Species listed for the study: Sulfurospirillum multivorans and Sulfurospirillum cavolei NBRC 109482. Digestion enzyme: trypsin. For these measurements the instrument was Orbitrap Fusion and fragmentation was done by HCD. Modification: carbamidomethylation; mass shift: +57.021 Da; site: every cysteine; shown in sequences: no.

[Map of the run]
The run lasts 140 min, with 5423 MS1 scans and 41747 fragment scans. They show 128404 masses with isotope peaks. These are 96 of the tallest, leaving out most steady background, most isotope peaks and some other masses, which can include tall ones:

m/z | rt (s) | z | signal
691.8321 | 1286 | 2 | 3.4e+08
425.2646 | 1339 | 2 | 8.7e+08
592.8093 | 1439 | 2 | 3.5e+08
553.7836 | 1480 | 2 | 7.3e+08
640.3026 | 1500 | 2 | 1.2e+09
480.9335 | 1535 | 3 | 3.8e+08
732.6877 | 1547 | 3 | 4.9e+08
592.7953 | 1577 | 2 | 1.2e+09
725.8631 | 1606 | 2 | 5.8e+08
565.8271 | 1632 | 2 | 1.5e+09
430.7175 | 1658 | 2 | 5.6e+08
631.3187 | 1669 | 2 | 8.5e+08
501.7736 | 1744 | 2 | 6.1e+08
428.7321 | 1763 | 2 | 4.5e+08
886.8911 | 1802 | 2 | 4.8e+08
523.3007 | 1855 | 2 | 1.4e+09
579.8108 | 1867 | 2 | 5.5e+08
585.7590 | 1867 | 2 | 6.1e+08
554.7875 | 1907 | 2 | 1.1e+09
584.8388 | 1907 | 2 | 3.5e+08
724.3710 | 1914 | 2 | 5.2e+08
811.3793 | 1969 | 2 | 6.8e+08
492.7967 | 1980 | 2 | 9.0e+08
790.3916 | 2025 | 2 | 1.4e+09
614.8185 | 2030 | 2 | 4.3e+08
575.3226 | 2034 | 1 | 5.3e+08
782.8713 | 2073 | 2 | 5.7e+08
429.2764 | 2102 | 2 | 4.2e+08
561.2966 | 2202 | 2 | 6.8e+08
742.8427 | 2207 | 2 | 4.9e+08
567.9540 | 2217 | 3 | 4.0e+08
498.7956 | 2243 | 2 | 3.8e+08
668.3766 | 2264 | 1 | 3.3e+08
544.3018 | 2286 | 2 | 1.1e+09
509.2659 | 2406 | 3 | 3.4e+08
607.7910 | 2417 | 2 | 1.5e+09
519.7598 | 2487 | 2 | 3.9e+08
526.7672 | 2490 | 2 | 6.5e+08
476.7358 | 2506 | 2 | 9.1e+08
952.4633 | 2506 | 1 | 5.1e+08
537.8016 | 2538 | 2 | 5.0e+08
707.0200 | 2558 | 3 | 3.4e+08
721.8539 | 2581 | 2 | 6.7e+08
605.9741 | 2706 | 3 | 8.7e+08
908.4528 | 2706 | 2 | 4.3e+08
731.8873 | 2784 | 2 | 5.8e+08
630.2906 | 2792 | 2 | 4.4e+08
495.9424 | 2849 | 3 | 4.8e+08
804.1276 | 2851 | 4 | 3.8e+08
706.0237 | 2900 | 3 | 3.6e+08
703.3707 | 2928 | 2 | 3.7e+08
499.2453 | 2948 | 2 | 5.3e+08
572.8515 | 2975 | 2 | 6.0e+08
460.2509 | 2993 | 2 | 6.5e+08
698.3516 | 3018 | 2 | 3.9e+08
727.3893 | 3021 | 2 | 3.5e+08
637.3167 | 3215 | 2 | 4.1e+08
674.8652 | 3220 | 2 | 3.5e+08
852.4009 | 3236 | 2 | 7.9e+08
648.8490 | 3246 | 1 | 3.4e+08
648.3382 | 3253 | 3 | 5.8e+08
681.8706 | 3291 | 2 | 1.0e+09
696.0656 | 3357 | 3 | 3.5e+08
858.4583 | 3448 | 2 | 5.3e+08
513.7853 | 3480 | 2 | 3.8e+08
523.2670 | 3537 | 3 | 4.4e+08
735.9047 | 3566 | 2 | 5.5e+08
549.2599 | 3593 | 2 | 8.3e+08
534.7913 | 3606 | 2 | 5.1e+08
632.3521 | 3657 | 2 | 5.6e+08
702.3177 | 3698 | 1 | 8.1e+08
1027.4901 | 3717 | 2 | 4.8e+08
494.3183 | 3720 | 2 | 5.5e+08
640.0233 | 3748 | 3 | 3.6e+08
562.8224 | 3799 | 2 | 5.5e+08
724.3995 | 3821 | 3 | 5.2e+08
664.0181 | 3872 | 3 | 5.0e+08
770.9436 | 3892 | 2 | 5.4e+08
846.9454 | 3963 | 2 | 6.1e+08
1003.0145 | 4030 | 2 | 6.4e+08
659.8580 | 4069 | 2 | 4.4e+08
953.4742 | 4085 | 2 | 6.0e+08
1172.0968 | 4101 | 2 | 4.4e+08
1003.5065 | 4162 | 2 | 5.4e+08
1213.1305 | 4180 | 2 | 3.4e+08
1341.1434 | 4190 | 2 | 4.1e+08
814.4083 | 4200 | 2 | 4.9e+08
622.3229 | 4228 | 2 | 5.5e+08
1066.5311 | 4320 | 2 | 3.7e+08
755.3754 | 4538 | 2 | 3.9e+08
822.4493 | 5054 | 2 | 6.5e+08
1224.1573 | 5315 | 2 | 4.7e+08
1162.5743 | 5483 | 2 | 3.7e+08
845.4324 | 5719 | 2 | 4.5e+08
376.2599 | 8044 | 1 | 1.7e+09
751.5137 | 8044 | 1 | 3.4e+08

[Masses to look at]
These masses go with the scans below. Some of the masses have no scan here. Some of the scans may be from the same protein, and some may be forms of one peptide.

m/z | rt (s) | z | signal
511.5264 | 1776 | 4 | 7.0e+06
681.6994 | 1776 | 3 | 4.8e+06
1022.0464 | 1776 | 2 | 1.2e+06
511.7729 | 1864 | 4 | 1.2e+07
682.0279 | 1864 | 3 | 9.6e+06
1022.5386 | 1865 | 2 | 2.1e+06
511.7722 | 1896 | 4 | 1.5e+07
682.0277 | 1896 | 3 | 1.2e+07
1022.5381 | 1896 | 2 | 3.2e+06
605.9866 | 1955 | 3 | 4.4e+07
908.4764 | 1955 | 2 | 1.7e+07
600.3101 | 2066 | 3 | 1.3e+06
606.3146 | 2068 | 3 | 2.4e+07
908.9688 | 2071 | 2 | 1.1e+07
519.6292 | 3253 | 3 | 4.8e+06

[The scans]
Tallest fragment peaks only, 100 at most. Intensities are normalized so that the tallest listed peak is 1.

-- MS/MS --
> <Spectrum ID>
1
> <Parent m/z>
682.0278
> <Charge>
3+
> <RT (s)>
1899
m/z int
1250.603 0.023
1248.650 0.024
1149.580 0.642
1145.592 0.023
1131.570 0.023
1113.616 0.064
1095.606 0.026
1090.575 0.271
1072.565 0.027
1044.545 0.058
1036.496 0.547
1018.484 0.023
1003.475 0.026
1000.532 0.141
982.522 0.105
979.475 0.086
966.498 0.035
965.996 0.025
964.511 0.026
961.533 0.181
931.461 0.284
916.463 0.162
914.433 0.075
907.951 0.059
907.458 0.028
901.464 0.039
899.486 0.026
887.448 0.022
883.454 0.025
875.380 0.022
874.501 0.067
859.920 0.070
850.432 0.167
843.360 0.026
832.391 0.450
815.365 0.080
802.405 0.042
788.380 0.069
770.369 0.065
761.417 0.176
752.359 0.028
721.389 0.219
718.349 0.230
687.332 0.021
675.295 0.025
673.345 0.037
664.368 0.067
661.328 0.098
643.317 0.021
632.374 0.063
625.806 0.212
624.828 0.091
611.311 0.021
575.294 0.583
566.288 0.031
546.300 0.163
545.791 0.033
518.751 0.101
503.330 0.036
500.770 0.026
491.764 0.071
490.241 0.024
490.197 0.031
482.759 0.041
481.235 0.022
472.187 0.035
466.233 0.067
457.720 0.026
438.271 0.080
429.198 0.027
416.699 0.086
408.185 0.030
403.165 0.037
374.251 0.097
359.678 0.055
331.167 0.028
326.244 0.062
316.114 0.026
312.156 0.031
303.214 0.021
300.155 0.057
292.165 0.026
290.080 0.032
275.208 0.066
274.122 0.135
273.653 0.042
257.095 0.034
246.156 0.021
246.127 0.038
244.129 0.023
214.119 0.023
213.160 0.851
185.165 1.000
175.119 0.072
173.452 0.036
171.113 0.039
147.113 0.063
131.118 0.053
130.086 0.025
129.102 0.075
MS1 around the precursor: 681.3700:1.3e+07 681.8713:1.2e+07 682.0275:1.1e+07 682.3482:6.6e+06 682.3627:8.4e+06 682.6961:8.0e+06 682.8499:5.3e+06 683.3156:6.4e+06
Call: IVIDKDNTTIVNGN[Deamidated]GDKAR
Posterior probability: 99%
From: Chaperonin GroEL (groL, A0AA86AMM9)
What each peak is:
| m/z | ion |
|---|---|
| 175.119 | y1 |
| 185.165 | a2 |
| 213.160 | b2 |
| 214.119 | internal VN |
| 244.129 | internal DK |
| 246.156 | y2 |
| 273.653 | y5++ |
| 326.244 | b3 |
| 331.167 | y6++ |
| 359.678 | y7++ |
| 374.251 | y3 |
| 408.185 | y8-NH3++ |
| 416.699 | y8++ |
| 457.720 | y9-NH3++ |
| 466.233 | y9++ |
| 491.764 | b9-H2O++ |
| 500.770 | b9++ |
| 546.300 | y5 |
| 611.311 | y17+++ |
| 643.317 | y6-H2O |
| 661.328 | y6 |
| 718.349 | y7 |
| 802.405 | y15++ |
| 815.365 | y8-NH3 |
| 832.391 | y8 |
| 859.920 | y16++ |
| 899.486 | b8 |
| 907.458 | y17-H2O++ |
| 907.951 | y17-NH3++ |
| 914.433 | y9-NH3 |
| 916.463 | y17++ |
| 931.461 | y9 |
| 965.996 | y18++ |
| 966.498 | y18++ iso1 |
| 982.522 | b9-H2O |
| 1000.532 | b9 |
| 1044.545 | y10 |
| 1095.606 | b10-H2O |
| 1113.616 | b10 |
| 1145.592 | y11 |

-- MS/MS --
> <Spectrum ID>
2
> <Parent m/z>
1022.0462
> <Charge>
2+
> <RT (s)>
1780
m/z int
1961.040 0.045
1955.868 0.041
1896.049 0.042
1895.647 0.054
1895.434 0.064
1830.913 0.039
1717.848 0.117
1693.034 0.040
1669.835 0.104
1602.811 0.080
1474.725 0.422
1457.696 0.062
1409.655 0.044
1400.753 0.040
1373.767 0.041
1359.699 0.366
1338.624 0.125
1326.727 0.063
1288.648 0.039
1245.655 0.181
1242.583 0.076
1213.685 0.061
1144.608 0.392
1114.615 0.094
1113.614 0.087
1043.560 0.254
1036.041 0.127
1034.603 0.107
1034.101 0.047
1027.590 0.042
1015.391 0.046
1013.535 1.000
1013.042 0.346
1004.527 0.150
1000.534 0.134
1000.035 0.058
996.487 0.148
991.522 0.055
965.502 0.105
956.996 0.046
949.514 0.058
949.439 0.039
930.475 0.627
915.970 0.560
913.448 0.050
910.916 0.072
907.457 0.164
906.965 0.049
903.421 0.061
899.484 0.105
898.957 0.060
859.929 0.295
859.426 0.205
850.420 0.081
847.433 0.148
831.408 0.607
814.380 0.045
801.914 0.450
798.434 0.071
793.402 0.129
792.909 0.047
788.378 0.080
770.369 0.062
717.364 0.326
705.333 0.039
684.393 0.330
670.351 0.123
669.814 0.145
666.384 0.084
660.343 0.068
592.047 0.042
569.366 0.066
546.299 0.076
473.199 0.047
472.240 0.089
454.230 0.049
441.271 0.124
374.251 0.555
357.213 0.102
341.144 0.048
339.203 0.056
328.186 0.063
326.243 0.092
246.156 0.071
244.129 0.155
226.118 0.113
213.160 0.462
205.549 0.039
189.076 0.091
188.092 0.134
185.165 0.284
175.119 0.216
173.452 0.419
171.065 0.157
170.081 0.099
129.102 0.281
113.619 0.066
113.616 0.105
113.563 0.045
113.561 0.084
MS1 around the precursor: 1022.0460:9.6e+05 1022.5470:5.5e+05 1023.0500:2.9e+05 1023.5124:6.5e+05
Relative to scan 1, the neutral mass is about 0.98 Da lighter. Recurring here: that scan's b3, b8, b9, b10, y1, y2, y3 and y5. Moved by the same mass: that scan's y6 to 660.343, y7 to 717.364, y8 to 831.408, y9 to 930.475, y10 to 1043.560.
Call: IVIDKDNTTIVNGNGDKAR
Posterior probability: 99%
From: Chaperonin GroEL (groL, A0AA86AMM9)
What each peak is:
| m/z | ion |
|---|---|
| 175.119 | y1 |
| 185.165 | a2 |
| 213.160 | b2 |
| 244.129 | internal DK |
| 246.156 | y2 |
| 326.243 | b3 |
| 328.186 | internal VID |
| 357.213 | internal IDK |
| 374.251 | y3 |
| 441.271 | b4 |
| 472.240 | internal IDKD |
| 473.199 | internal DKDN |
| 546.299 | y5 |
| 569.366 | b5 |
| 660.343 | y6 |
| 666.384 | b6-H2O |
| 684.393 | b6 |
| 717.364 | y7 |
| 792.909 | y15-H2O++ |
| 793.402 | y15-NH3++ |
| 798.434 | b7 |
| 801.914 | y15++ |
| 814.380 | y8-NH3 |
| 831.408 | y8 |
| 850.420 | y16-H2O++ |
| 859.426 | y16++ |
| 859.929 | y16++ iso1 |
| 899.484 | b8 |
| 906.965 | y17-H2O++ |
| 907.457 | y17-NH3++ |
| 913.448 | y9-NH3 |
| 915.970 | y17++ |
| 930.475 | y9 |
| 956.996 | y18-NH3++ |
| 965.502 | y18++ |
| 1000.534 | b9 |
| 1013.042 | p-H2O++ |
| 1013.535 | p-NH3++ |
| 1043.560 | y10 |
| 1113.614 | b10 |
| 1114.615 | b10 iso1 |
| 1144.608 | y11 |
| 1245.655 | y12 |
| 1326.727 | b12 |
| 1359.699 | y13 |
| 1457.696 | y14-NH3 |
| 1474.725 | y14 |
| 1602.811 | y15 |
| 1669.835 | b16 |
| 1717.848 | y16 |

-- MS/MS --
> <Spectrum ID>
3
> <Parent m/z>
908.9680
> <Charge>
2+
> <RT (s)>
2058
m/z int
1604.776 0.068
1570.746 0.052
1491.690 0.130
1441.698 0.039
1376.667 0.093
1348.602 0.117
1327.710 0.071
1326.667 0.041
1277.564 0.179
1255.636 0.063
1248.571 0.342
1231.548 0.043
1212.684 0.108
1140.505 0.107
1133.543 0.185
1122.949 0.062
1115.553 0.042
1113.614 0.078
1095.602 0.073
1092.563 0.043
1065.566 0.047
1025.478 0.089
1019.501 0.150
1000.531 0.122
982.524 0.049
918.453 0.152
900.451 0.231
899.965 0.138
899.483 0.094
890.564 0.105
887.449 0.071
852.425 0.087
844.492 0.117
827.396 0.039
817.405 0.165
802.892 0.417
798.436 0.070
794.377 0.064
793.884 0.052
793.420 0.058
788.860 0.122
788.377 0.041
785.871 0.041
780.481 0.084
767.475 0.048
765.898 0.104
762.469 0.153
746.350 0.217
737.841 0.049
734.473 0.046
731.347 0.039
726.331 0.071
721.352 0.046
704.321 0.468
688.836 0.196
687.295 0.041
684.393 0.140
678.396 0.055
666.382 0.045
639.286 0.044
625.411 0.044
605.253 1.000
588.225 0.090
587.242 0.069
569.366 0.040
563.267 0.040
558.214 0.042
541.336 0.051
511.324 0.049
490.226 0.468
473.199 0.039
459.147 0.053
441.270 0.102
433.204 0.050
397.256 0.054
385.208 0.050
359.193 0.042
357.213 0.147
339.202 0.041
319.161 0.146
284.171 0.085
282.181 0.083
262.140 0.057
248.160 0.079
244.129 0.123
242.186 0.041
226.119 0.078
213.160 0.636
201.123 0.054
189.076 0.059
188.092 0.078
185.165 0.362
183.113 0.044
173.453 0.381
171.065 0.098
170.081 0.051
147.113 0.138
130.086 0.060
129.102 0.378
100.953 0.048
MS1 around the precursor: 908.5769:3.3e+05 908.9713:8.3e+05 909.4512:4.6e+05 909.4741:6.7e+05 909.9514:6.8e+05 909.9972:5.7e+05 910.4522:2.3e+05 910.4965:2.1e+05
Against scan 1, this peptide measures about 227.14 Da lighter. The peaks in common include scan 1's b2, b8, b9 and b10. Moved by the same mass: that scan's y3 to 147.113 (y1 here), y5 to 319.161 (y3 here), y8 to 605.253 (y6 here), y9 to 704.321 (y7 here), y10 to 817.405 (y8 here).
Call: IVIDKDNTTIVN[Deamidated]GNGDK
Posterior probability: 99%
From: Chaperonin GroEL (groL, A0AA86AMM9)
What each peak is:
| m/z | ion |
|---|---|
| 129.102 | y1-H2O |
| 130.086 | y1-NH3 |
| 147.113 | y1 |
| 185.165 | a2 |
| 213.160 | b2 |
| 244.129 | y2-H2O |
| 262.140 | y2 |
| 319.161 | y3 |
| 357.213 | internal IDK |
| 385.208 | internal IVN[Deamidated]G |
| 433.204 | y4 |
| 441.270 | b4 |
| 473.199 | y5-NH3 |
| 490.226 | y5 |
| 569.366 | b5 |
| 587.242 | y6-H2O |
| 588.225 | y6-NH3 |
| 605.253 | y6 |
| 666.382 | b6-H2O |
| 684.393 | b6 |
| 687.295 | y7-NH3 |
| 688.836 | y13++ |
| 704.321 | y7 |
| 737.841 | y14-NH3++ |
| 746.350 | y14++ |
| 793.884 | y15-H2O++ |
| 794.377 | y15-NH3++ |
| 798.436 | b7 |
| 802.892 | y15++ |
| 817.405 | y8 |
| 827.396 | b16-NH3++ |
| 852.425 | y16++ |
| 899.483 | b8 |
| 899.965 | p-H2O++ |
| 900.451 | p-NH3++ |
| 918.453 | y9 |
| 982.524 | b9-H2O |
| 1000.531 | b9 |
| 1019.501 | y10 |
| 1095.602 | b10-H2O |
| 1113.614 | b10 |
| 1133.543 | y11 |
| 1212.684 | b11 |
| 1231.548 | y12-NH3 |
| 1248.571 | y12 |
| 1327.710 | b12 |
| 1376.667 | y13 |
| 1491.690 | y14 |
| 1604.776 | y15 |

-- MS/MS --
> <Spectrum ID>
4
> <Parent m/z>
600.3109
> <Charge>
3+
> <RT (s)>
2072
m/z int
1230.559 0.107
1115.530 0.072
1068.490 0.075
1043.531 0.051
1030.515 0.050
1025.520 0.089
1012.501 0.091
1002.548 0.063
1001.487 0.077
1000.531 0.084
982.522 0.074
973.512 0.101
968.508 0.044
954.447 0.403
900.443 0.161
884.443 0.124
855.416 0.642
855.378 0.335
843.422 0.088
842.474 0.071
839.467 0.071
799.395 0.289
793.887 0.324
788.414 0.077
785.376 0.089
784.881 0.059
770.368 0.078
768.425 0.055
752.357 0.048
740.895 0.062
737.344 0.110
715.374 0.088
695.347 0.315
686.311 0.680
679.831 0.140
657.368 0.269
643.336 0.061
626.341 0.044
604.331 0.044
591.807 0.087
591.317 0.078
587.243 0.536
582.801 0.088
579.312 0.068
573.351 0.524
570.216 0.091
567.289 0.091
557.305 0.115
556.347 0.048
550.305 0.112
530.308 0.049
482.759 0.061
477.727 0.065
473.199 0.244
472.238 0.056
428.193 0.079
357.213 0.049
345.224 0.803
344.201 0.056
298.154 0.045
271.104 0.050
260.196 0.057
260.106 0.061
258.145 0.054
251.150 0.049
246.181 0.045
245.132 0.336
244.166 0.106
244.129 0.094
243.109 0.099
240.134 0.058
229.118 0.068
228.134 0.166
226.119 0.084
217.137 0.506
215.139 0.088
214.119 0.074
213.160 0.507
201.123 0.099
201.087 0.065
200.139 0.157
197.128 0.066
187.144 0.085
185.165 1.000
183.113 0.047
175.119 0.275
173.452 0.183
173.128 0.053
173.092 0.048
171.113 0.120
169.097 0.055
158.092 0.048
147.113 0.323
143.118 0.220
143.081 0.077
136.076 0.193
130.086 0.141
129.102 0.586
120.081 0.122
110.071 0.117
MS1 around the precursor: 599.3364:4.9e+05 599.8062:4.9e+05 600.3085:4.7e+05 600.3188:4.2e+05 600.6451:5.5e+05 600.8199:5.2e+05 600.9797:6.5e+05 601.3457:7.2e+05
Against scan 3, this peptide measures about 18.01 Da lighter. Shared peaks include that scan's b2, b9 and y1. Moved by the same mass: scan 3's y6 to 587.243, y7 to 686.311, y8 to 799.395, y9 to 900.443, y10 to 1001.487.
Call: IVIDKDNTTIVNGN[Ammonia-loss]GDK
Posterior probability: 65%
Also possible: IVIDKDNTTIVN[Ammonia-loss]GNGDK (5%)
From: Chaperonin GroEL (groL, A0AA86AMM9), if the peptide is right
What each peak is, assuming the first:
| m/z | ion |
|---|---|
| 129.102 | y1-H2O |
| 130.086 | y1-NH3 |
| 147.113 | y1 |
| 185.165 | a2 |
| 213.160 | b2 |
| 244.129 | y2-H2O |
| 357.213 | internal IDK |
| 472.238 | internal IDKD |
| 473.199 | y5 |
| 570.216 | y6-NH3 |
| 587.243 | y6 |
| 679.831 | y13++ |
| 686.311 | y7 |
| 737.344 | y14++ |
| 784.881 | y15-H2O++ |
| 785.376 | y15-NH3++ |
| 793.887 | y15++ |
| 799.395 | y8 |
| 843.422 | y16++ |
| 900.443 | y9 |
| 982.522 | b9-H2O |
| 1000.531 | b9 |
| 1001.487 | y10 |
| 1115.530 | y11 |
| 1230.559 | y12 |

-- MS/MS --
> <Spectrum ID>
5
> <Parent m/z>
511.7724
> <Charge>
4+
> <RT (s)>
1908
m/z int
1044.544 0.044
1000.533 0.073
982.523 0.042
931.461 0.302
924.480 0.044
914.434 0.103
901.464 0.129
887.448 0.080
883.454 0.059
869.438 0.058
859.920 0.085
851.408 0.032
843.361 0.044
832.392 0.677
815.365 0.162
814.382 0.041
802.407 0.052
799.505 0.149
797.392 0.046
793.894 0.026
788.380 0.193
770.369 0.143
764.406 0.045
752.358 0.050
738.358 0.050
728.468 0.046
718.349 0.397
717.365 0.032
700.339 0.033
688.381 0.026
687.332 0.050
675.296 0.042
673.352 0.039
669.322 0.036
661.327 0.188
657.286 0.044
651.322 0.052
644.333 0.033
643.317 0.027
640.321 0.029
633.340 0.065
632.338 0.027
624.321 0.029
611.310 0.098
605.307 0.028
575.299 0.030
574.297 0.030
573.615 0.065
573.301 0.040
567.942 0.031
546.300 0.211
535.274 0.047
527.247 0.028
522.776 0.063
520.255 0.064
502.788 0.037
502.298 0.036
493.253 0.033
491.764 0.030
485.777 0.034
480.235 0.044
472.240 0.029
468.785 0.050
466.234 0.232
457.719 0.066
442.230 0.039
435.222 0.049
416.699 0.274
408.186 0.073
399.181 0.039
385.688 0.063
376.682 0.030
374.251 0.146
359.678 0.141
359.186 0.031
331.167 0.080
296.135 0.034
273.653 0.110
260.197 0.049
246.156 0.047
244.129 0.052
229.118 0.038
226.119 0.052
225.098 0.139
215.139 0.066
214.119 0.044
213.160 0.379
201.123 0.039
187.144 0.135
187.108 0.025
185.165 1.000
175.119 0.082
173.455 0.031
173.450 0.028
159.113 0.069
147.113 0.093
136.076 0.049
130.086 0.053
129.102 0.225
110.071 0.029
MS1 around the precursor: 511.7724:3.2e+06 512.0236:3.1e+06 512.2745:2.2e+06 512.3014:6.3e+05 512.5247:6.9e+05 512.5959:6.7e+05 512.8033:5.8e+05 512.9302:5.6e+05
The same neutral mass as scan 1, at another charge and at about the same time. Recurring here: that scan's y8, y8++, y9, y9++, y10, y15++, y16++ and y17+++.
Call: IVIDKDNTTIVNGN[Deamidated]GDKAR
Posterior probability: 99%
From: Chaperonin GroEL (groL, A0AA86AMM9)
What each peak is:
| m/z | ion |
|---|---|
| 175.119 | y1 |
| 185.165 | a2 |
| 187.144 | internal TI-CO |
| 201.123 | internal ID-CO |
| 213.160 | b2 |
| 214.119 | internal VN |
| 215.139 | internal TI |
| 229.118 | internal ID |
| 244.129 | internal DK |
| 246.156 | y2 |
| 273.653 | y5++ |
| 331.167 | y6++ |
| 359.678 | y7++ |
| 374.251 | y3 |
| 408.186 | y8-NH3++ |
| 416.699 | y8++ |
| 457.719 | y9-NH3++ |
| 466.234 | y9++ |
| 472.240 | internal IDKD |
| 491.764 | b9-H2O++ |
| 522.776 | y10++ |
| 535.274 | y15+++ |
| 546.300 | y5 |
| 573.301 | y11++ |
| 573.615 | y16+++ |
| 611.310 | y17+++ |
| 643.317 | y6-H2O |
| 644.333 | y18+++ |
| 661.327 | y6 |
| 700.339 | y7-H2O |
| 718.349 | y7 |
| 738.358 | y14++ |
| 793.894 | y15-NH3++ |
| 802.407 | y15++ |
| 814.382 | y8-H2O |
| 815.365 | y8-NH3 |
| 832.392 | y8 |
| 851.408 | y16-NH3++ |
| 859.920 | y16++ |
| 914.434 | y9-NH3 |
| 931.461 | y9 |
| 982.523 | b9-H2O |
| 1000.533 | b9 |
| 1044.544 | y10 |

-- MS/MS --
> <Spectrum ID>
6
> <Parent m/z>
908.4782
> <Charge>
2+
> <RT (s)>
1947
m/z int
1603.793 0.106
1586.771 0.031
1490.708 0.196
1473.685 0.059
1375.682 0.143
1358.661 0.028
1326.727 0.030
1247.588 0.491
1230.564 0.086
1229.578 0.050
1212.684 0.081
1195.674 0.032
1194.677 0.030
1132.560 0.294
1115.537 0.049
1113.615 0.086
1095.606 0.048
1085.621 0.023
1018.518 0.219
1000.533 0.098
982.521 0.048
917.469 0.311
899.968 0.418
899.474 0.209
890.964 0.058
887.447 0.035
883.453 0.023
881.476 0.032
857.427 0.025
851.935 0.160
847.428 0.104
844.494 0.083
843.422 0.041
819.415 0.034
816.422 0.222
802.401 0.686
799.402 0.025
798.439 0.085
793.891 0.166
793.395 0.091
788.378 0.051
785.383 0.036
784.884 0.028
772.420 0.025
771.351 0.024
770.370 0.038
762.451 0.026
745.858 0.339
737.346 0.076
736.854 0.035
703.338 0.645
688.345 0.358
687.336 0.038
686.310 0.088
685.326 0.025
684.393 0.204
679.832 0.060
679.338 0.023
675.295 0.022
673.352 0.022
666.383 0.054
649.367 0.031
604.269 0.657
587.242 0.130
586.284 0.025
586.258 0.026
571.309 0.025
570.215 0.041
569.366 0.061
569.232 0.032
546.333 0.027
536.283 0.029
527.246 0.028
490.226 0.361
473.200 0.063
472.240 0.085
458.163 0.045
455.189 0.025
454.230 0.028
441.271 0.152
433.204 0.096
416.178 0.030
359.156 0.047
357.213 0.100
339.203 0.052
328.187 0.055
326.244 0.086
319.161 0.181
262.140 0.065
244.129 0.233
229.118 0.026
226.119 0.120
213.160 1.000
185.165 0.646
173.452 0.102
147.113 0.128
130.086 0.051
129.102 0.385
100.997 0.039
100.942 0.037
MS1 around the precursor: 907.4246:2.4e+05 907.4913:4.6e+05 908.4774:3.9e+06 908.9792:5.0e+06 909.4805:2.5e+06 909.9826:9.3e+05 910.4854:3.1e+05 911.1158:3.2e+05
Compared with scan 3, the neutral mass is about 0.98 Da lighter. Recurring here: that scan's b9, b10, b11, y1, y2, y3, y4 and y5. Moved by the same mass: that scan's b12 to 1326.727, y6 to 604.269, y7 to 703.338, y8 to 816.422, y9 to 917.469.
Call: IVIDKDNTTIVNGNGDK
Posterior probability: 99%
From: Chaperonin GroEL (groL, A0AA86AMM9)
What each peak is:
| m/z | ion |
|---|---|
| 129.102 | y1-H2O |
| 130.086 | y1-NH3 |
| 147.113 | y1 |
| 185.165 | a2 |
| 213.160 | b2 |
| 229.118 | internal ID |
| 244.129 | y2-H2O |
| 262.140 | y2 |
| 319.161 | y3 |
| 326.244 | b3 |
| 328.187 | internal VID |
| 357.213 | internal IDK |
| 359.156 | internal DKD |
| 416.178 | y4-NH3 |
| 433.204 | y4 |
| 441.271 | b4 |
| 472.240 | internal IDKD |
| 473.200 | y5-NH3 |
| 490.226 | y5 |
| 569.366 | b5 |
| 586.258 | y6-H2O |
| 587.242 | y6-NH3 |
| 604.269 | y6 |
| 666.383 | b6-H2O |
| 679.338 | y13-H2O++ |
| 679.832 | y13-NH3++ |
| 684.393 | b6 |
| 685.326 | y7-H2O |
| 686.310 | y7-NH3 |
| 688.345 | y13++ |
| 703.338 | y7 |
| 736.854 | y14-H2O++ |
| 737.346 | y14-NH3++ |
| 745.858 | y14++ |
| 793.395 | y15-H2O++ |
| 793.891 | y15-NH3++ |
| 798.439 | b7 |
| 799.402 | y8-NH3 |
| 802.401 | y15++ |
| 816.422 | y8 |
| 843.422 | y16-NH3++ |
| 851.935 | y16++ |
| 881.476 | b8-H2O |
| 899.968 | p-NH3++ |
| 917.469 | y9 |
| 982.521 | b9-H2O |
| 1000.533 | b9 |
| 1018.518 | y10 |
| 1085.621 | a10 |
| 1095.606 | b10-H2O |
| 1113.615 | b10 |
| 1115.537 | y11-NH3 |
| 1132.560 | y11 |
| 1194.677 | b11-H2O |
| 1195.674 | b11-H2O iso1 |
| 1212.684 | b11 |
| 1229.578 | y12-H2O |
| 1230.564 | y12-NH3 |
| 1247.588 | y12 |
| 1326.727 | b12 |
| 1358.661 | y13-NH3 |
| 1375.682 | y13 |
| 1473.685 | y14-NH3 |
| 1490.708 | y14 |
| 1586.771 | y15-NH3 |
| 1603.793 | y15 |

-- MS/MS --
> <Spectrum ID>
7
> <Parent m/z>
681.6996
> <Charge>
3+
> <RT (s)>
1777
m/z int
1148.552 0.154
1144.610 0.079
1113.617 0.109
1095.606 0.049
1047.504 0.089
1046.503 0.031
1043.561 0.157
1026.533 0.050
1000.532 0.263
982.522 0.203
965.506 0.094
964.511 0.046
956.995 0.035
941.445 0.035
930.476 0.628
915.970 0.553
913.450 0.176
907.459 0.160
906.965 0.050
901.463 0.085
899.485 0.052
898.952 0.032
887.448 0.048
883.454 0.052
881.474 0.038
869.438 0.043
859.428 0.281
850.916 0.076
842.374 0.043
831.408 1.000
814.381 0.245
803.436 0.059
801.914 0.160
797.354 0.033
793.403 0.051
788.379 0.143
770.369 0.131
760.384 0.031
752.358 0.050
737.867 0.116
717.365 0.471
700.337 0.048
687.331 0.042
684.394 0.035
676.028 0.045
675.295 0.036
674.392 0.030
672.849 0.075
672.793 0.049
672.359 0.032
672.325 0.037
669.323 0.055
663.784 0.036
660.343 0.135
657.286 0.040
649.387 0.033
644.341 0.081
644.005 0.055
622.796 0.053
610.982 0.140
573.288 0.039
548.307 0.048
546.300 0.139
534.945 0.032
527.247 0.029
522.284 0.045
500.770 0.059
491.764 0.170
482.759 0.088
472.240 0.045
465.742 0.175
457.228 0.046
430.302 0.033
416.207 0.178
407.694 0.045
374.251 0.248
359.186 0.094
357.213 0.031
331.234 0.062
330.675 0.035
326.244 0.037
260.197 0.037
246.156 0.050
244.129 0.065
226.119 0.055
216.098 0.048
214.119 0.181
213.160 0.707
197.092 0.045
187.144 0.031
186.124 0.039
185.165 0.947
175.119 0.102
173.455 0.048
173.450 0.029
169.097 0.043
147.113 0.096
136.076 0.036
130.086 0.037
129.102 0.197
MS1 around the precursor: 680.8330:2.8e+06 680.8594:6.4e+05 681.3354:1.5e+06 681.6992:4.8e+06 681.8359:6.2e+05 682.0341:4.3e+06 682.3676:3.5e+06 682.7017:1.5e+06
The same neutral mass as scan 2, at another charge and at about the same time. Shared peaks include that scan's y8, y9, y10, y11, y15++, y16++, y17++ and y18++.
Call: IVIDKDNTTIVNGNGDKAR
Posterior probability: 99%
From: Chaperonin GroEL (groL, A0AA86AMM9)
What each peak is:
| m/z | ion |
|---|---|
| 175.119 | y1 |
| 185.165 | a2 |
| 186.124 | internal VN-CO |
| 213.160 | b2 |
| 214.119 | internal VN |
| 216.098 | internal NT |
| 244.129 | internal DK |
| 246.156 | y2 |
| 326.244 | b3 |
| 330.675 | y6++ |
| 357.213 | internal IDK |
| 359.186 | y7++ |
| 374.251 | y3 |
| 407.694 | y8-NH3++ |
| 416.207 | y8++ |
| 457.228 | y9-NH3++ |
| 465.742 | y9++ |
| 472.240 | internal IDKD |
| 491.764 | b9-H2O++ |
| 500.770 | b9++ |
| 522.284 | y10++ |
| 546.300 | y5 |
| 548.307 | b10-H2O++ |
| 573.288 | y16+++ |
| 610.982 | y17+++ |
| 644.005 | y18+++ |
| 644.341 | y18+++ iso1 |
| 660.343 | y6 |
| 676.028 | p-NH3+++ |
| 684.394 | b6 |
| 700.337 | y7-NH3 |
| 717.365 | y7 |
| 737.867 | y14++ |
| 793.403 | y15-NH3++ |
| 801.914 | y15++ |
| 814.381 | y8-NH3 |
| 831.408 | y8 |
| 850.916 | y16-NH3++ |
| 859.428 | y16++ |
| 881.474 | b8-H2O |
| 899.485 | b8 |
| 906.965 | y17-H2O++ |
| 907.459 | y17-NH3++ |
| 913.450 | y9-NH3 |
| 915.970 | y17++ |
| 930.476 | y9 |
| 956.995 | y18-NH3++ |
| 965.506 | y18++ |
| 982.522 | b9-H2O |
| 1000.532 | b9 |
| 1026.533 | y10-NH3 |
| 1043.561 | y10 |
| 1095.606 | b10-H2O |
| 1113.617 | b10 |
| 1144.610 | y11 |

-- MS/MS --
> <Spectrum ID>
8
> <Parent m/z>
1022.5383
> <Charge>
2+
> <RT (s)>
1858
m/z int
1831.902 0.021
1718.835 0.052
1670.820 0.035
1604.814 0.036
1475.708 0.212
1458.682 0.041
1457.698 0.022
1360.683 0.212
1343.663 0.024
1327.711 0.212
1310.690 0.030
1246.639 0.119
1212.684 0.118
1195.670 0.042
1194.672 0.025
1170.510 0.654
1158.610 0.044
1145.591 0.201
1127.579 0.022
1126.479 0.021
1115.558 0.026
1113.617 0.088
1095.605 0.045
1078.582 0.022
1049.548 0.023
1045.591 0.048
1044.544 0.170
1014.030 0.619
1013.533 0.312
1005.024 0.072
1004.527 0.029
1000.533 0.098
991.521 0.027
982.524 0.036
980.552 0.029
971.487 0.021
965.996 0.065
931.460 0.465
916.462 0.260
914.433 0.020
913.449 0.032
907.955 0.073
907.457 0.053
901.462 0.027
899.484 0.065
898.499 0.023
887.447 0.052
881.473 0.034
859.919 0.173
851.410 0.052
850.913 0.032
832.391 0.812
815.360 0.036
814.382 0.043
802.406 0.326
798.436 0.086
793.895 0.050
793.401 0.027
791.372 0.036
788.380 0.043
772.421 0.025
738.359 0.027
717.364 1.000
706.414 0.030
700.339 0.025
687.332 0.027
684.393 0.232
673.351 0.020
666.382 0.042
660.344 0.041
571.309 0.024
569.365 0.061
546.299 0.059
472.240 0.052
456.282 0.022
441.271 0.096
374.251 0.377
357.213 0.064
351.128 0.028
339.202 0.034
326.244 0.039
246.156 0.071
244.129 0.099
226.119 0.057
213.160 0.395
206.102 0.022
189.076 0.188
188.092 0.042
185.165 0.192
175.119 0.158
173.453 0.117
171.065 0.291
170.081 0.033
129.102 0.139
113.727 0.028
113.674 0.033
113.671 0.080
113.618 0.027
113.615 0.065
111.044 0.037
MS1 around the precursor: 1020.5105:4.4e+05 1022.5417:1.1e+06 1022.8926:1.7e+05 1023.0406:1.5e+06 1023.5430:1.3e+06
The same neutral mass as scan 1, at another charge. A modification may sit on another residue here, which would move the fragments between the two sites. The peaks in common include that scan's y8, y9, y10, y11, y15++, y16++, y17++ and y18++.
Call: IVIDKDNTTIVN[Deamidated]GNGDKAR
Posterior probability: 99%
From: Chaperonin GroEL (groL, A0AA86AMM9)
What each peak is:
| m/z | ion |
|---|---|
| 175.119 | y1 |
| 185.165 | a2 |
| 213.160 | b2 |
| 244.129 | internal DK |
| 246.156 | y2 |
| 326.244 | b3 |
| 357.213 | internal IDK |
| 374.251 | y3 |
| 441.271 | b4 |
| 456.282 | internal VIDK |
| 472.240 | internal IDKD |
| 546.299 | y5 |
| 569.365 | b5 |
| 660.344 | y6 |
| 666.382 | b6-H2O |
| 684.393 | b6 |
| 700.339 | y7-NH3 |
| 717.364 | y7 |
| 738.359 | y14++ |
| 793.401 | y15-H2O++ |
| 793.895 | y15-NH3++ |
| 798.436 | b7 |
| 802.406 | y15++ |
| 814.382 | y8-H2O |
| 815.360 | y8-NH3 |
| 832.391 | y8 |
| 850.913 | y16-H2O++ |
| 851.410 | y16-NH3++ |
| 859.919 | y16++ |
| 881.473 | b8-H2O |
| 899.484 | b8 |
| 907.457 | y17-H2O++ |
| 907.955 | y17-NH3++ |
| 913.449 | y9-H2O |
| 914.433 | y9-NH3 |
| 916.462 | y17++ |
| 931.460 | y9 |
| 965.996 | y18++ |
| 982.524 | b9-H2O |
| 1000.533 | b9 |
| 1013.533 | p-H2O++ |
| 1014.030 | p-NH3++ |
| 1044.544 | y10 |
| 1095.605 | b10-H2O |
| 1113.617 | b10 |
| 1127.579 | y11-H2O |
| 1145.591 | y11 |
| 1194.672 | b11-H2O |
| 1212.684 | b11 |
| 1246.639 | y12 |
| 1310.690 | b12-NH3 |
| 1327.711 | b12 |
| 1343.663 | y13-NH3 |
| 1360.683 | y13 |
| 1457.698 | y14-H2O |
| 1458.682 | y14-NH3 |
| 1475.708 | y14 |
| 1670.820 | b16 |
| 1718.835 | y16 |
| 1831.902 | y17 |

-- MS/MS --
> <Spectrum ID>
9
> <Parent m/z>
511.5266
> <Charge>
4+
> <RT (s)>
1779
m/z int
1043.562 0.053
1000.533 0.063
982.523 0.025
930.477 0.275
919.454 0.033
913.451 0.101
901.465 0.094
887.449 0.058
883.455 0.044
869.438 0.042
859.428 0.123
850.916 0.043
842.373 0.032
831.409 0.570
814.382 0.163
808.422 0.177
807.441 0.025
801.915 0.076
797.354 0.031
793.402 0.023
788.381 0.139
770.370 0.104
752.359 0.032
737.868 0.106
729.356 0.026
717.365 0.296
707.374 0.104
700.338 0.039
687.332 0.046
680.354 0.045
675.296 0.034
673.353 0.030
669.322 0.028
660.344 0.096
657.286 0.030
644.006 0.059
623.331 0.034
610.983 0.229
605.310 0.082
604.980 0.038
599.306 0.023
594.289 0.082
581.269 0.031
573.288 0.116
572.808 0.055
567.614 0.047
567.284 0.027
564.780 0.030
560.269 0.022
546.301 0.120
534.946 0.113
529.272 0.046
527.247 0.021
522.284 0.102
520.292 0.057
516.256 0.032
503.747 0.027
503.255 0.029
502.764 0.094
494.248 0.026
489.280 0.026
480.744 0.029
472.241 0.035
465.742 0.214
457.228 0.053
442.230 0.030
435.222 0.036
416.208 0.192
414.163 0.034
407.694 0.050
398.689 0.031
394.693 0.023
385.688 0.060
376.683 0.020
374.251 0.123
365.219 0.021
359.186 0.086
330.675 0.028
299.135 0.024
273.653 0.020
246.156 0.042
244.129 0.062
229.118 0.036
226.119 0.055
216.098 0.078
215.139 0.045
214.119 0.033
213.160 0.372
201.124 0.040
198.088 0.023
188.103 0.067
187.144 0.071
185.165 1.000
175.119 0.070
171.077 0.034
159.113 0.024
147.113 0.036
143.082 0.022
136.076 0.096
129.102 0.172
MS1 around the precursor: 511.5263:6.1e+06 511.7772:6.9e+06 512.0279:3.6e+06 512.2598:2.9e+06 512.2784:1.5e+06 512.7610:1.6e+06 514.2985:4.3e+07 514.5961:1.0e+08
The same neutral mass as scan 7, in a different charge state and at about the same time. The peaks in common include scan 7's y10, y10++, y14++, y15++, y16++, y16+++, y17+++ and y18+++.
Call: IVIDKDNTTIVNGNGDKAR
Posterior probability: 99%
From: Chaperonin GroEL (groL, A0AA86AMM9)
What each peak is:
| m/z | ion |
|---|---|
| 175.119 | y1 |
| 185.165 | a2 |
| 187.144 | internal TI-CO |
| 188.103 | internal NT-CO |
| 198.088 | internal NT-H2O |
| 201.124 | internal ID-CO |
| 213.160 | b2 |
| 214.119 | internal VN |
| 215.139 | internal TI |
| 216.098 | internal NT |
| 229.118 | internal ID |
| 244.129 | internal DK |
| 246.156 | y2 |
| 273.653 | y5++ |
| 330.675 | y6++ |
| 359.186 | y7++ |
| 374.251 | y3 |
| 407.694 | y8-NH3++ |
| 416.208 | y8++ |
| 457.228 | y9-NH3++ |
| 465.742 | y9++ |
| 472.241 | internal IDKD |
| 489.280 | y4 |
| 522.284 | y10++ |
| 529.272 | y5-NH3 |
| 534.946 | y15+++ |
| 546.301 | y5 |
| 572.808 | y11++ |
| 573.288 | y16+++ |
| 610.983 | y17+++ |
| 623.331 | y12++ |
| 644.006 | y18+++ |
| 660.344 | y6 |
| 680.354 | y13++ |
| 700.338 | y7-NH3 |
| 717.365 | y7 |
| 729.356 | y14-NH3++ |
| 737.868 | y14++ |
| 793.402 | y15-NH3++ |
| 801.915 | y15++ |
| 814.382 | y8-NH3 |
| 831.409 | y8 |
| 850.916 | y16-NH3++ |
| 859.428 | y16++ |
| 913.451 | y9-NH3 |
| 930.477 | y9 |
| 982.523 | b9-H2O |
| 1000.533 | b9 |
| 1043.562 | y10 |

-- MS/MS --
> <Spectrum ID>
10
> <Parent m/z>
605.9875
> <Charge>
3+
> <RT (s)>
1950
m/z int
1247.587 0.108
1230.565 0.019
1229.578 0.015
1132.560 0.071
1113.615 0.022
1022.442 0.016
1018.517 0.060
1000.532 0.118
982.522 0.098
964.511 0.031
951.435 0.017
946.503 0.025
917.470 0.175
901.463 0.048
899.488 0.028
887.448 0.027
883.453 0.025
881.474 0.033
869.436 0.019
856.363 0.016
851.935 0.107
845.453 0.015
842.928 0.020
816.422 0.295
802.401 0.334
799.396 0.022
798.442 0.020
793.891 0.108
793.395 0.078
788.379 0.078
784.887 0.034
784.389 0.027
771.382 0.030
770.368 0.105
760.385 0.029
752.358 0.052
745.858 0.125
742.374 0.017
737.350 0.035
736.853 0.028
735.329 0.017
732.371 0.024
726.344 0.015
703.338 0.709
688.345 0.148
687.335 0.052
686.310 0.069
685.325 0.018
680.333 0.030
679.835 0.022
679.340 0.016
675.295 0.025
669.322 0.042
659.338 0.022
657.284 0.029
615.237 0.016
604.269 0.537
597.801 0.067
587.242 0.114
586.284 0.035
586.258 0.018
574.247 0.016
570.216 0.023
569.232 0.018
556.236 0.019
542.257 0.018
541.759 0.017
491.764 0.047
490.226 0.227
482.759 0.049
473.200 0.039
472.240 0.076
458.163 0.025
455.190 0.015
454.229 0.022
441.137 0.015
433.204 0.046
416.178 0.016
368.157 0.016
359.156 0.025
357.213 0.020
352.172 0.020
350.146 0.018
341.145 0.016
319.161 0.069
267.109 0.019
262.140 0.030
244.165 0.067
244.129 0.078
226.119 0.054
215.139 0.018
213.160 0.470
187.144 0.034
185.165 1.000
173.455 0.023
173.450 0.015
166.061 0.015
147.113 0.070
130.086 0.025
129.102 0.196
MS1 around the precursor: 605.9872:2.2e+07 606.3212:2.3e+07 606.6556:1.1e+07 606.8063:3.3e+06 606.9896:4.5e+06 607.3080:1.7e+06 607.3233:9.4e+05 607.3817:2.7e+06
The same neutral mass as scan 6, at another charge and at about the same time. Shared peaks include that scan's y9, y10, y11, y12, y13++, y14++, y15++ and y16++.
Call: IVIDKDNTTIVNGNGDK
Posterior probability: 99%
From: Chaperonin GroEL (groL, A0AA86AMM9)
What each peak is:
| m/z | ion |
|---|---|
| 129.102 | y1-H2O |
| 130.086 | y1-NH3 |
| 147.113 | y1 |
| 185.165 | a2 |
| 187.144 | internal TI-CO |
| 213.160 | b2 |
| 215.139 | internal TI |
| 244.129 | y2-H2O |
| 262.140 | y2 |
| 319.161 | y3 |
| 352.172 | y7++ |
| 357.213 | internal IDK |
| 359.156 | internal DKD |
| 416.178 | y4-NH3 |
| 433.204 | y4 |
| 472.240 | internal IDKD |
| 473.200 | y5-NH3 |
| 490.226 | y5 |
| 491.764 | b9-H2O++ |
| 586.258 | y6-H2O |
| 587.242 | y6-NH3 |
| 604.269 | y6 |
| 679.340 | y13-H2O++ |
| 679.835 | y13-NH3++ |
| 680.333 | y13-NH3++ iso1 |
| 685.325 | y7-H2O |
| 686.310 | y7-NH3 |
| 688.345 | y13++ |
| 703.338 | y7 |
| 736.853 | y14-H2O++ |
| 737.350 | y14-NH3++ |
| 745.858 | y14++ |
| 793.395 | y15-H2O++ |
| 793.891 | y15-NH3++ |
| 798.442 | b7 |
| 799.396 | y8-NH3 |
| 802.401 | y15++ |
| 816.422 | y8 |
| 842.928 | y16-H2O++ |
| 851.935 | y16++ |
| 881.474 | b8-H2O |
| 899.488 | b8 |
| 917.470 | y9 |
| 982.522 | b9-H2O |
| 1000.532 | b9 |
| 1018.517 | y10 |
| 1113.615 | b10 |
| 1132.560 | y11 |
| 1229.578 | y12-H2O |
| 1230.565 | y12-NH3 |
| 1247.587 | y12 |

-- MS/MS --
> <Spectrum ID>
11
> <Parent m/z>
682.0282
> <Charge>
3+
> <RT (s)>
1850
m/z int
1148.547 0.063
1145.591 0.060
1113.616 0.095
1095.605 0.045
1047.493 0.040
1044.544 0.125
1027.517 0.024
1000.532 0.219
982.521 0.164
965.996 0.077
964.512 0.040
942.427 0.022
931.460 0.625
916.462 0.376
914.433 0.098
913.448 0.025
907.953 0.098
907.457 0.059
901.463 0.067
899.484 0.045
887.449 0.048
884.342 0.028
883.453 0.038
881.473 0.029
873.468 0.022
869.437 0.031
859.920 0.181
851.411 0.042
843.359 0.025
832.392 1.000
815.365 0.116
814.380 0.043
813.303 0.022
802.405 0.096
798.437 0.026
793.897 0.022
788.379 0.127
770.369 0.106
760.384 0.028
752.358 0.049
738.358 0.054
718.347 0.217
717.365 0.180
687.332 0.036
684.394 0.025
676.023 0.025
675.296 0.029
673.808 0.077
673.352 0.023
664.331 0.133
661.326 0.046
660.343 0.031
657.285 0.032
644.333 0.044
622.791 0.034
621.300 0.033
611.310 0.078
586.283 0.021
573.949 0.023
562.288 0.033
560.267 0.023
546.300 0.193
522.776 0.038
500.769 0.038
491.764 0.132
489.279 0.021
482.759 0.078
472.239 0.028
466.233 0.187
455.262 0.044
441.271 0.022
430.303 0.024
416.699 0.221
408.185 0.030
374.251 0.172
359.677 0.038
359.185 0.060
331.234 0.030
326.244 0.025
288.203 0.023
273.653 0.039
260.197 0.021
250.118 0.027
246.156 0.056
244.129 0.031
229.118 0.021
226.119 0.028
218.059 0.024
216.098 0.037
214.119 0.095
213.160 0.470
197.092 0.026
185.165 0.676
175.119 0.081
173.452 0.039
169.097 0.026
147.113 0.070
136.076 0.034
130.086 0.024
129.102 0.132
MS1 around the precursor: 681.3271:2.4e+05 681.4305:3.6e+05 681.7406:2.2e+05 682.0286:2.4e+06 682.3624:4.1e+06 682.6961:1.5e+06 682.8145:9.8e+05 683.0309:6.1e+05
Same neutral mass as scan 8, at another charge and at about the same time. A modification may sit on another residue here, which would move the fragments between the two sites. Recurring here: scan 8's y9, y10, y11, y14++, y15++, y16++, y17++ and y18++.
Call: IVIDKDNTTIVNGN[Deamidated]GDKAR
Posterior probability: 85%
Also possible: IVIDKDNTTIVN[Deamidated]GNGDKAR (10%)
From: Chaperonin GroEL (groL, A0AA86AMM9)
What each peak is, assuming the first:
| m/z | ion |
|---|---|
| 175.119 | y1 |
| 185.165 | a2 |
| 213.160 | b2 |
| 214.119 | internal VN |
| 216.098 | internal NT |
| 229.118 | internal ID |
| 244.129 | internal DK |
| 246.156 | y2 |
| 273.653 | y5++ |
| 326.244 | b3 |
| 359.677 | y7++ |
| 374.251 | y3 |
| 408.185 | y8-NH3++ |
| 416.699 | y8++ |
| 441.271 | b4 |
| 466.233 | y9++ |
| 472.239 | internal IDKD |
| 489.279 | y4 |
| 491.764 | b9-H2O++ |
| 500.769 | b9++ |
| 522.776 | y10++ |
| 546.300 | y5 |
| 611.310 | y17+++ |
| 644.333 | y18+++ |
| 661.326 | y6 |
| 676.023 | p-H2O+++ |
| 684.394 | b6 |
| 718.347 | y7 |
| 738.358 | y14++ |
| 793.897 | y15-NH3++ |
| 798.437 | b7 |
| 802.405 | y15++ |
| 814.380 | y8-H2O |
| 815.365 | y8-NH3 |
| 832.392 | y8 |
| 851.411 | y16-NH3++ |
| 859.920 | y16++ |
| 881.473 | b8-H2O |
| 899.484 | b8 |
| 907.457 | y17-H2O++ |
| 907.953 | y17-NH3++ |
| 913.448 | y9-H2O |
| 914.433 | y9-NH3 |
| 916.462 | y17++ |
| 931.460 | y9 |
| 965.996 | y18++ |
| 982.521 | b9-H2O |
| 1000.532 | b9 |
| 1027.517 | y10-NH3 |
| 1044.544 | y10 |
| 1095.605 | b10-H2O |
| 1113.616 | b10 |
| 1145.591 | y11 |

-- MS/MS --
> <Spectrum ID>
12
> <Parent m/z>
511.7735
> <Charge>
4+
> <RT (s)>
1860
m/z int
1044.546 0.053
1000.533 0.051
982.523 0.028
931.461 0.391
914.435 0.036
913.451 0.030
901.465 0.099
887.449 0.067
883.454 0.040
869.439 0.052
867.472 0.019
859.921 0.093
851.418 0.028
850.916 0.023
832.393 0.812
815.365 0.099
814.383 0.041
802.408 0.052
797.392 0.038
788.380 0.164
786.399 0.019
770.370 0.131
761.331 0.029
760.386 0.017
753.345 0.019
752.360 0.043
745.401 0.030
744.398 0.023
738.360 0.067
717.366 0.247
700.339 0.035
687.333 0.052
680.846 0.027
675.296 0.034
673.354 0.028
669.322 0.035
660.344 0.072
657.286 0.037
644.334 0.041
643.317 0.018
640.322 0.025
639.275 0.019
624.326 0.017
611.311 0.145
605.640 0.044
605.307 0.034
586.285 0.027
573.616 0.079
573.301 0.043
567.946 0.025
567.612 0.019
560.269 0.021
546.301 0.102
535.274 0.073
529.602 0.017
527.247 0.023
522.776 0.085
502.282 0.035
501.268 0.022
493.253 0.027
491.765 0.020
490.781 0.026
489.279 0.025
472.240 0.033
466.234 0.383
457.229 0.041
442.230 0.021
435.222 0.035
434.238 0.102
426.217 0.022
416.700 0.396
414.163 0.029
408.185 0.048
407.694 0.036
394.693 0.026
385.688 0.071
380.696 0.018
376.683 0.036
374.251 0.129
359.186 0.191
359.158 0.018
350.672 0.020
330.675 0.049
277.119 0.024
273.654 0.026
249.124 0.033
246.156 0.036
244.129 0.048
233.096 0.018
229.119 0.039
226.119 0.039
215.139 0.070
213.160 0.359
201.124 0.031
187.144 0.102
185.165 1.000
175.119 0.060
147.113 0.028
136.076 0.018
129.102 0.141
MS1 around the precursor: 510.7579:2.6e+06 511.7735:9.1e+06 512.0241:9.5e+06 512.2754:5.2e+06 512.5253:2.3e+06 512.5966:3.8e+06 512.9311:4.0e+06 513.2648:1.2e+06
Same neutral mass as scan 11, in a different charge state and at about the same time. A modification may sit on another residue here, which would move the fragments between the two sites. The peaks in common include that scan's y9++, y10, y10++, y14++, y15++, y16++, y17+++ and y18+++.
Call: IVIDKDNTTIVN[Deamidated]GNGDKAR
Posterior probability: 99%
From: Chaperonin GroEL (groL, A0AA86AMM9)
What each peak is:
| m/z | ion |
|---|---|
| 175.119 | y1 |
| 185.165 | a2 |
| 187.144 | internal TI-CO |
| 201.124 | internal ID-CO |
| 213.160 | b2 |
| 215.139 | internal TI |
| 229.119 | internal ID |
| 244.129 | internal DK |
| 246.156 | y2 |
| 273.654 | y5++ |
| 330.675 | y6++ |
| 350.672 | y7-NH3++ |
| 359.158 | internal DKD |
| 359.186 | y7++ |
| 374.251 | y3 |
| 407.694 | y8-H2O++ |
| 408.185 | y8-NH3++ |
| 416.700 | y8++ |
| 457.229 | y9-H2O++ |
| 466.234 | y9++ |
| 472.240 | internal IDKD |
| 489.279 | y4 |
| 491.765 | b9-H2O++ |
| 522.776 | y10++ |
| 535.274 | y15+++ |
| 546.301 | y5 |
| 573.301 | y11++ |
| 573.616 | y16+++ |
| 611.311 | y17+++ |
| 643.317 | y6-NH3 |
| 644.334 | y18+++ |
| 660.344 | y6 |
| 680.846 | y13++ |
| 700.339 | y7-NH3 |
| 717.366 | y7 |
| 738.360 | y14++ |
| 802.408 | y15++ |
| 814.383 | y8-H2O |
| 815.365 | y8-NH3 |
| 832.393 | y8 |
| 850.916 | y16-H2O++ |
| 851.418 | y16-H2O++ iso1 |
| 859.921 | y16++ |
| 913.451 | y9-H2O |
| 914.435 | y9-NH3 |
| 931.461 | y9 |
| 982.523 | b9-H2O |
| 1000.533 | b9 |
| 1044.546 | y10 |

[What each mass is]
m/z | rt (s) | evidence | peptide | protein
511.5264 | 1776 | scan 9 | IVIDKDNTTIVNGNGDKAR | groL
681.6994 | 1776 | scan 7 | IVIDKDNTTIVNGNGDKAR | groL
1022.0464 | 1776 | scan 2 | IVIDKDNTTIVNGNGDKAR | groL
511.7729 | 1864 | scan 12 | IVIDKDNTTIVN[Deamidated]GNGDKAR | groL
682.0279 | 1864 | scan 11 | IVIDKDNTTIVNGN[Deamidated]GDKAR (site uncertain) | groL
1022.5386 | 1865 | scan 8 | IVIDKDNTTIVN[Deamidated]GNGDKAR | groL
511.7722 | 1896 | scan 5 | IVIDKDNTTIVNGN[Deamidated]GDKAR | groL
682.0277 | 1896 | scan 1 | IVIDKDNTTIVNGN[Deamidated]GDKAR | groL
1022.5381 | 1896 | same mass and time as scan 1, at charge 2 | IVIDKDNTTIVNGN[Deamidated]GDKAR | groL
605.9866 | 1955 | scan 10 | IVIDKDNTTIVNGNGDK | groL
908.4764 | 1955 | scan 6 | IVIDKDNTTIVNGNGDK | groL
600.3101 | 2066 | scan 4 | IVIDKDNTTIVNGN[Ammonia-loss]GDK (uncertain) | groL, if the peptide is right
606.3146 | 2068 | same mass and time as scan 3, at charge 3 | IVIDKDNTTIVN[Deamidated]GNGDK | groL
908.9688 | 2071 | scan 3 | IVIDKDNTTIVN[Deamidated]GNGDK | groL
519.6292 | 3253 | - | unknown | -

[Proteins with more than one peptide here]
- Scans 1, 2, 3, 5, 6, 7, 8, 9, 10, 11 and 12: 2 peptides of Chaperonin GroEL (groL, A0AA86AMM9). These scans cover residues 322-340 of its 546 residues. Scan 4 may belong here too.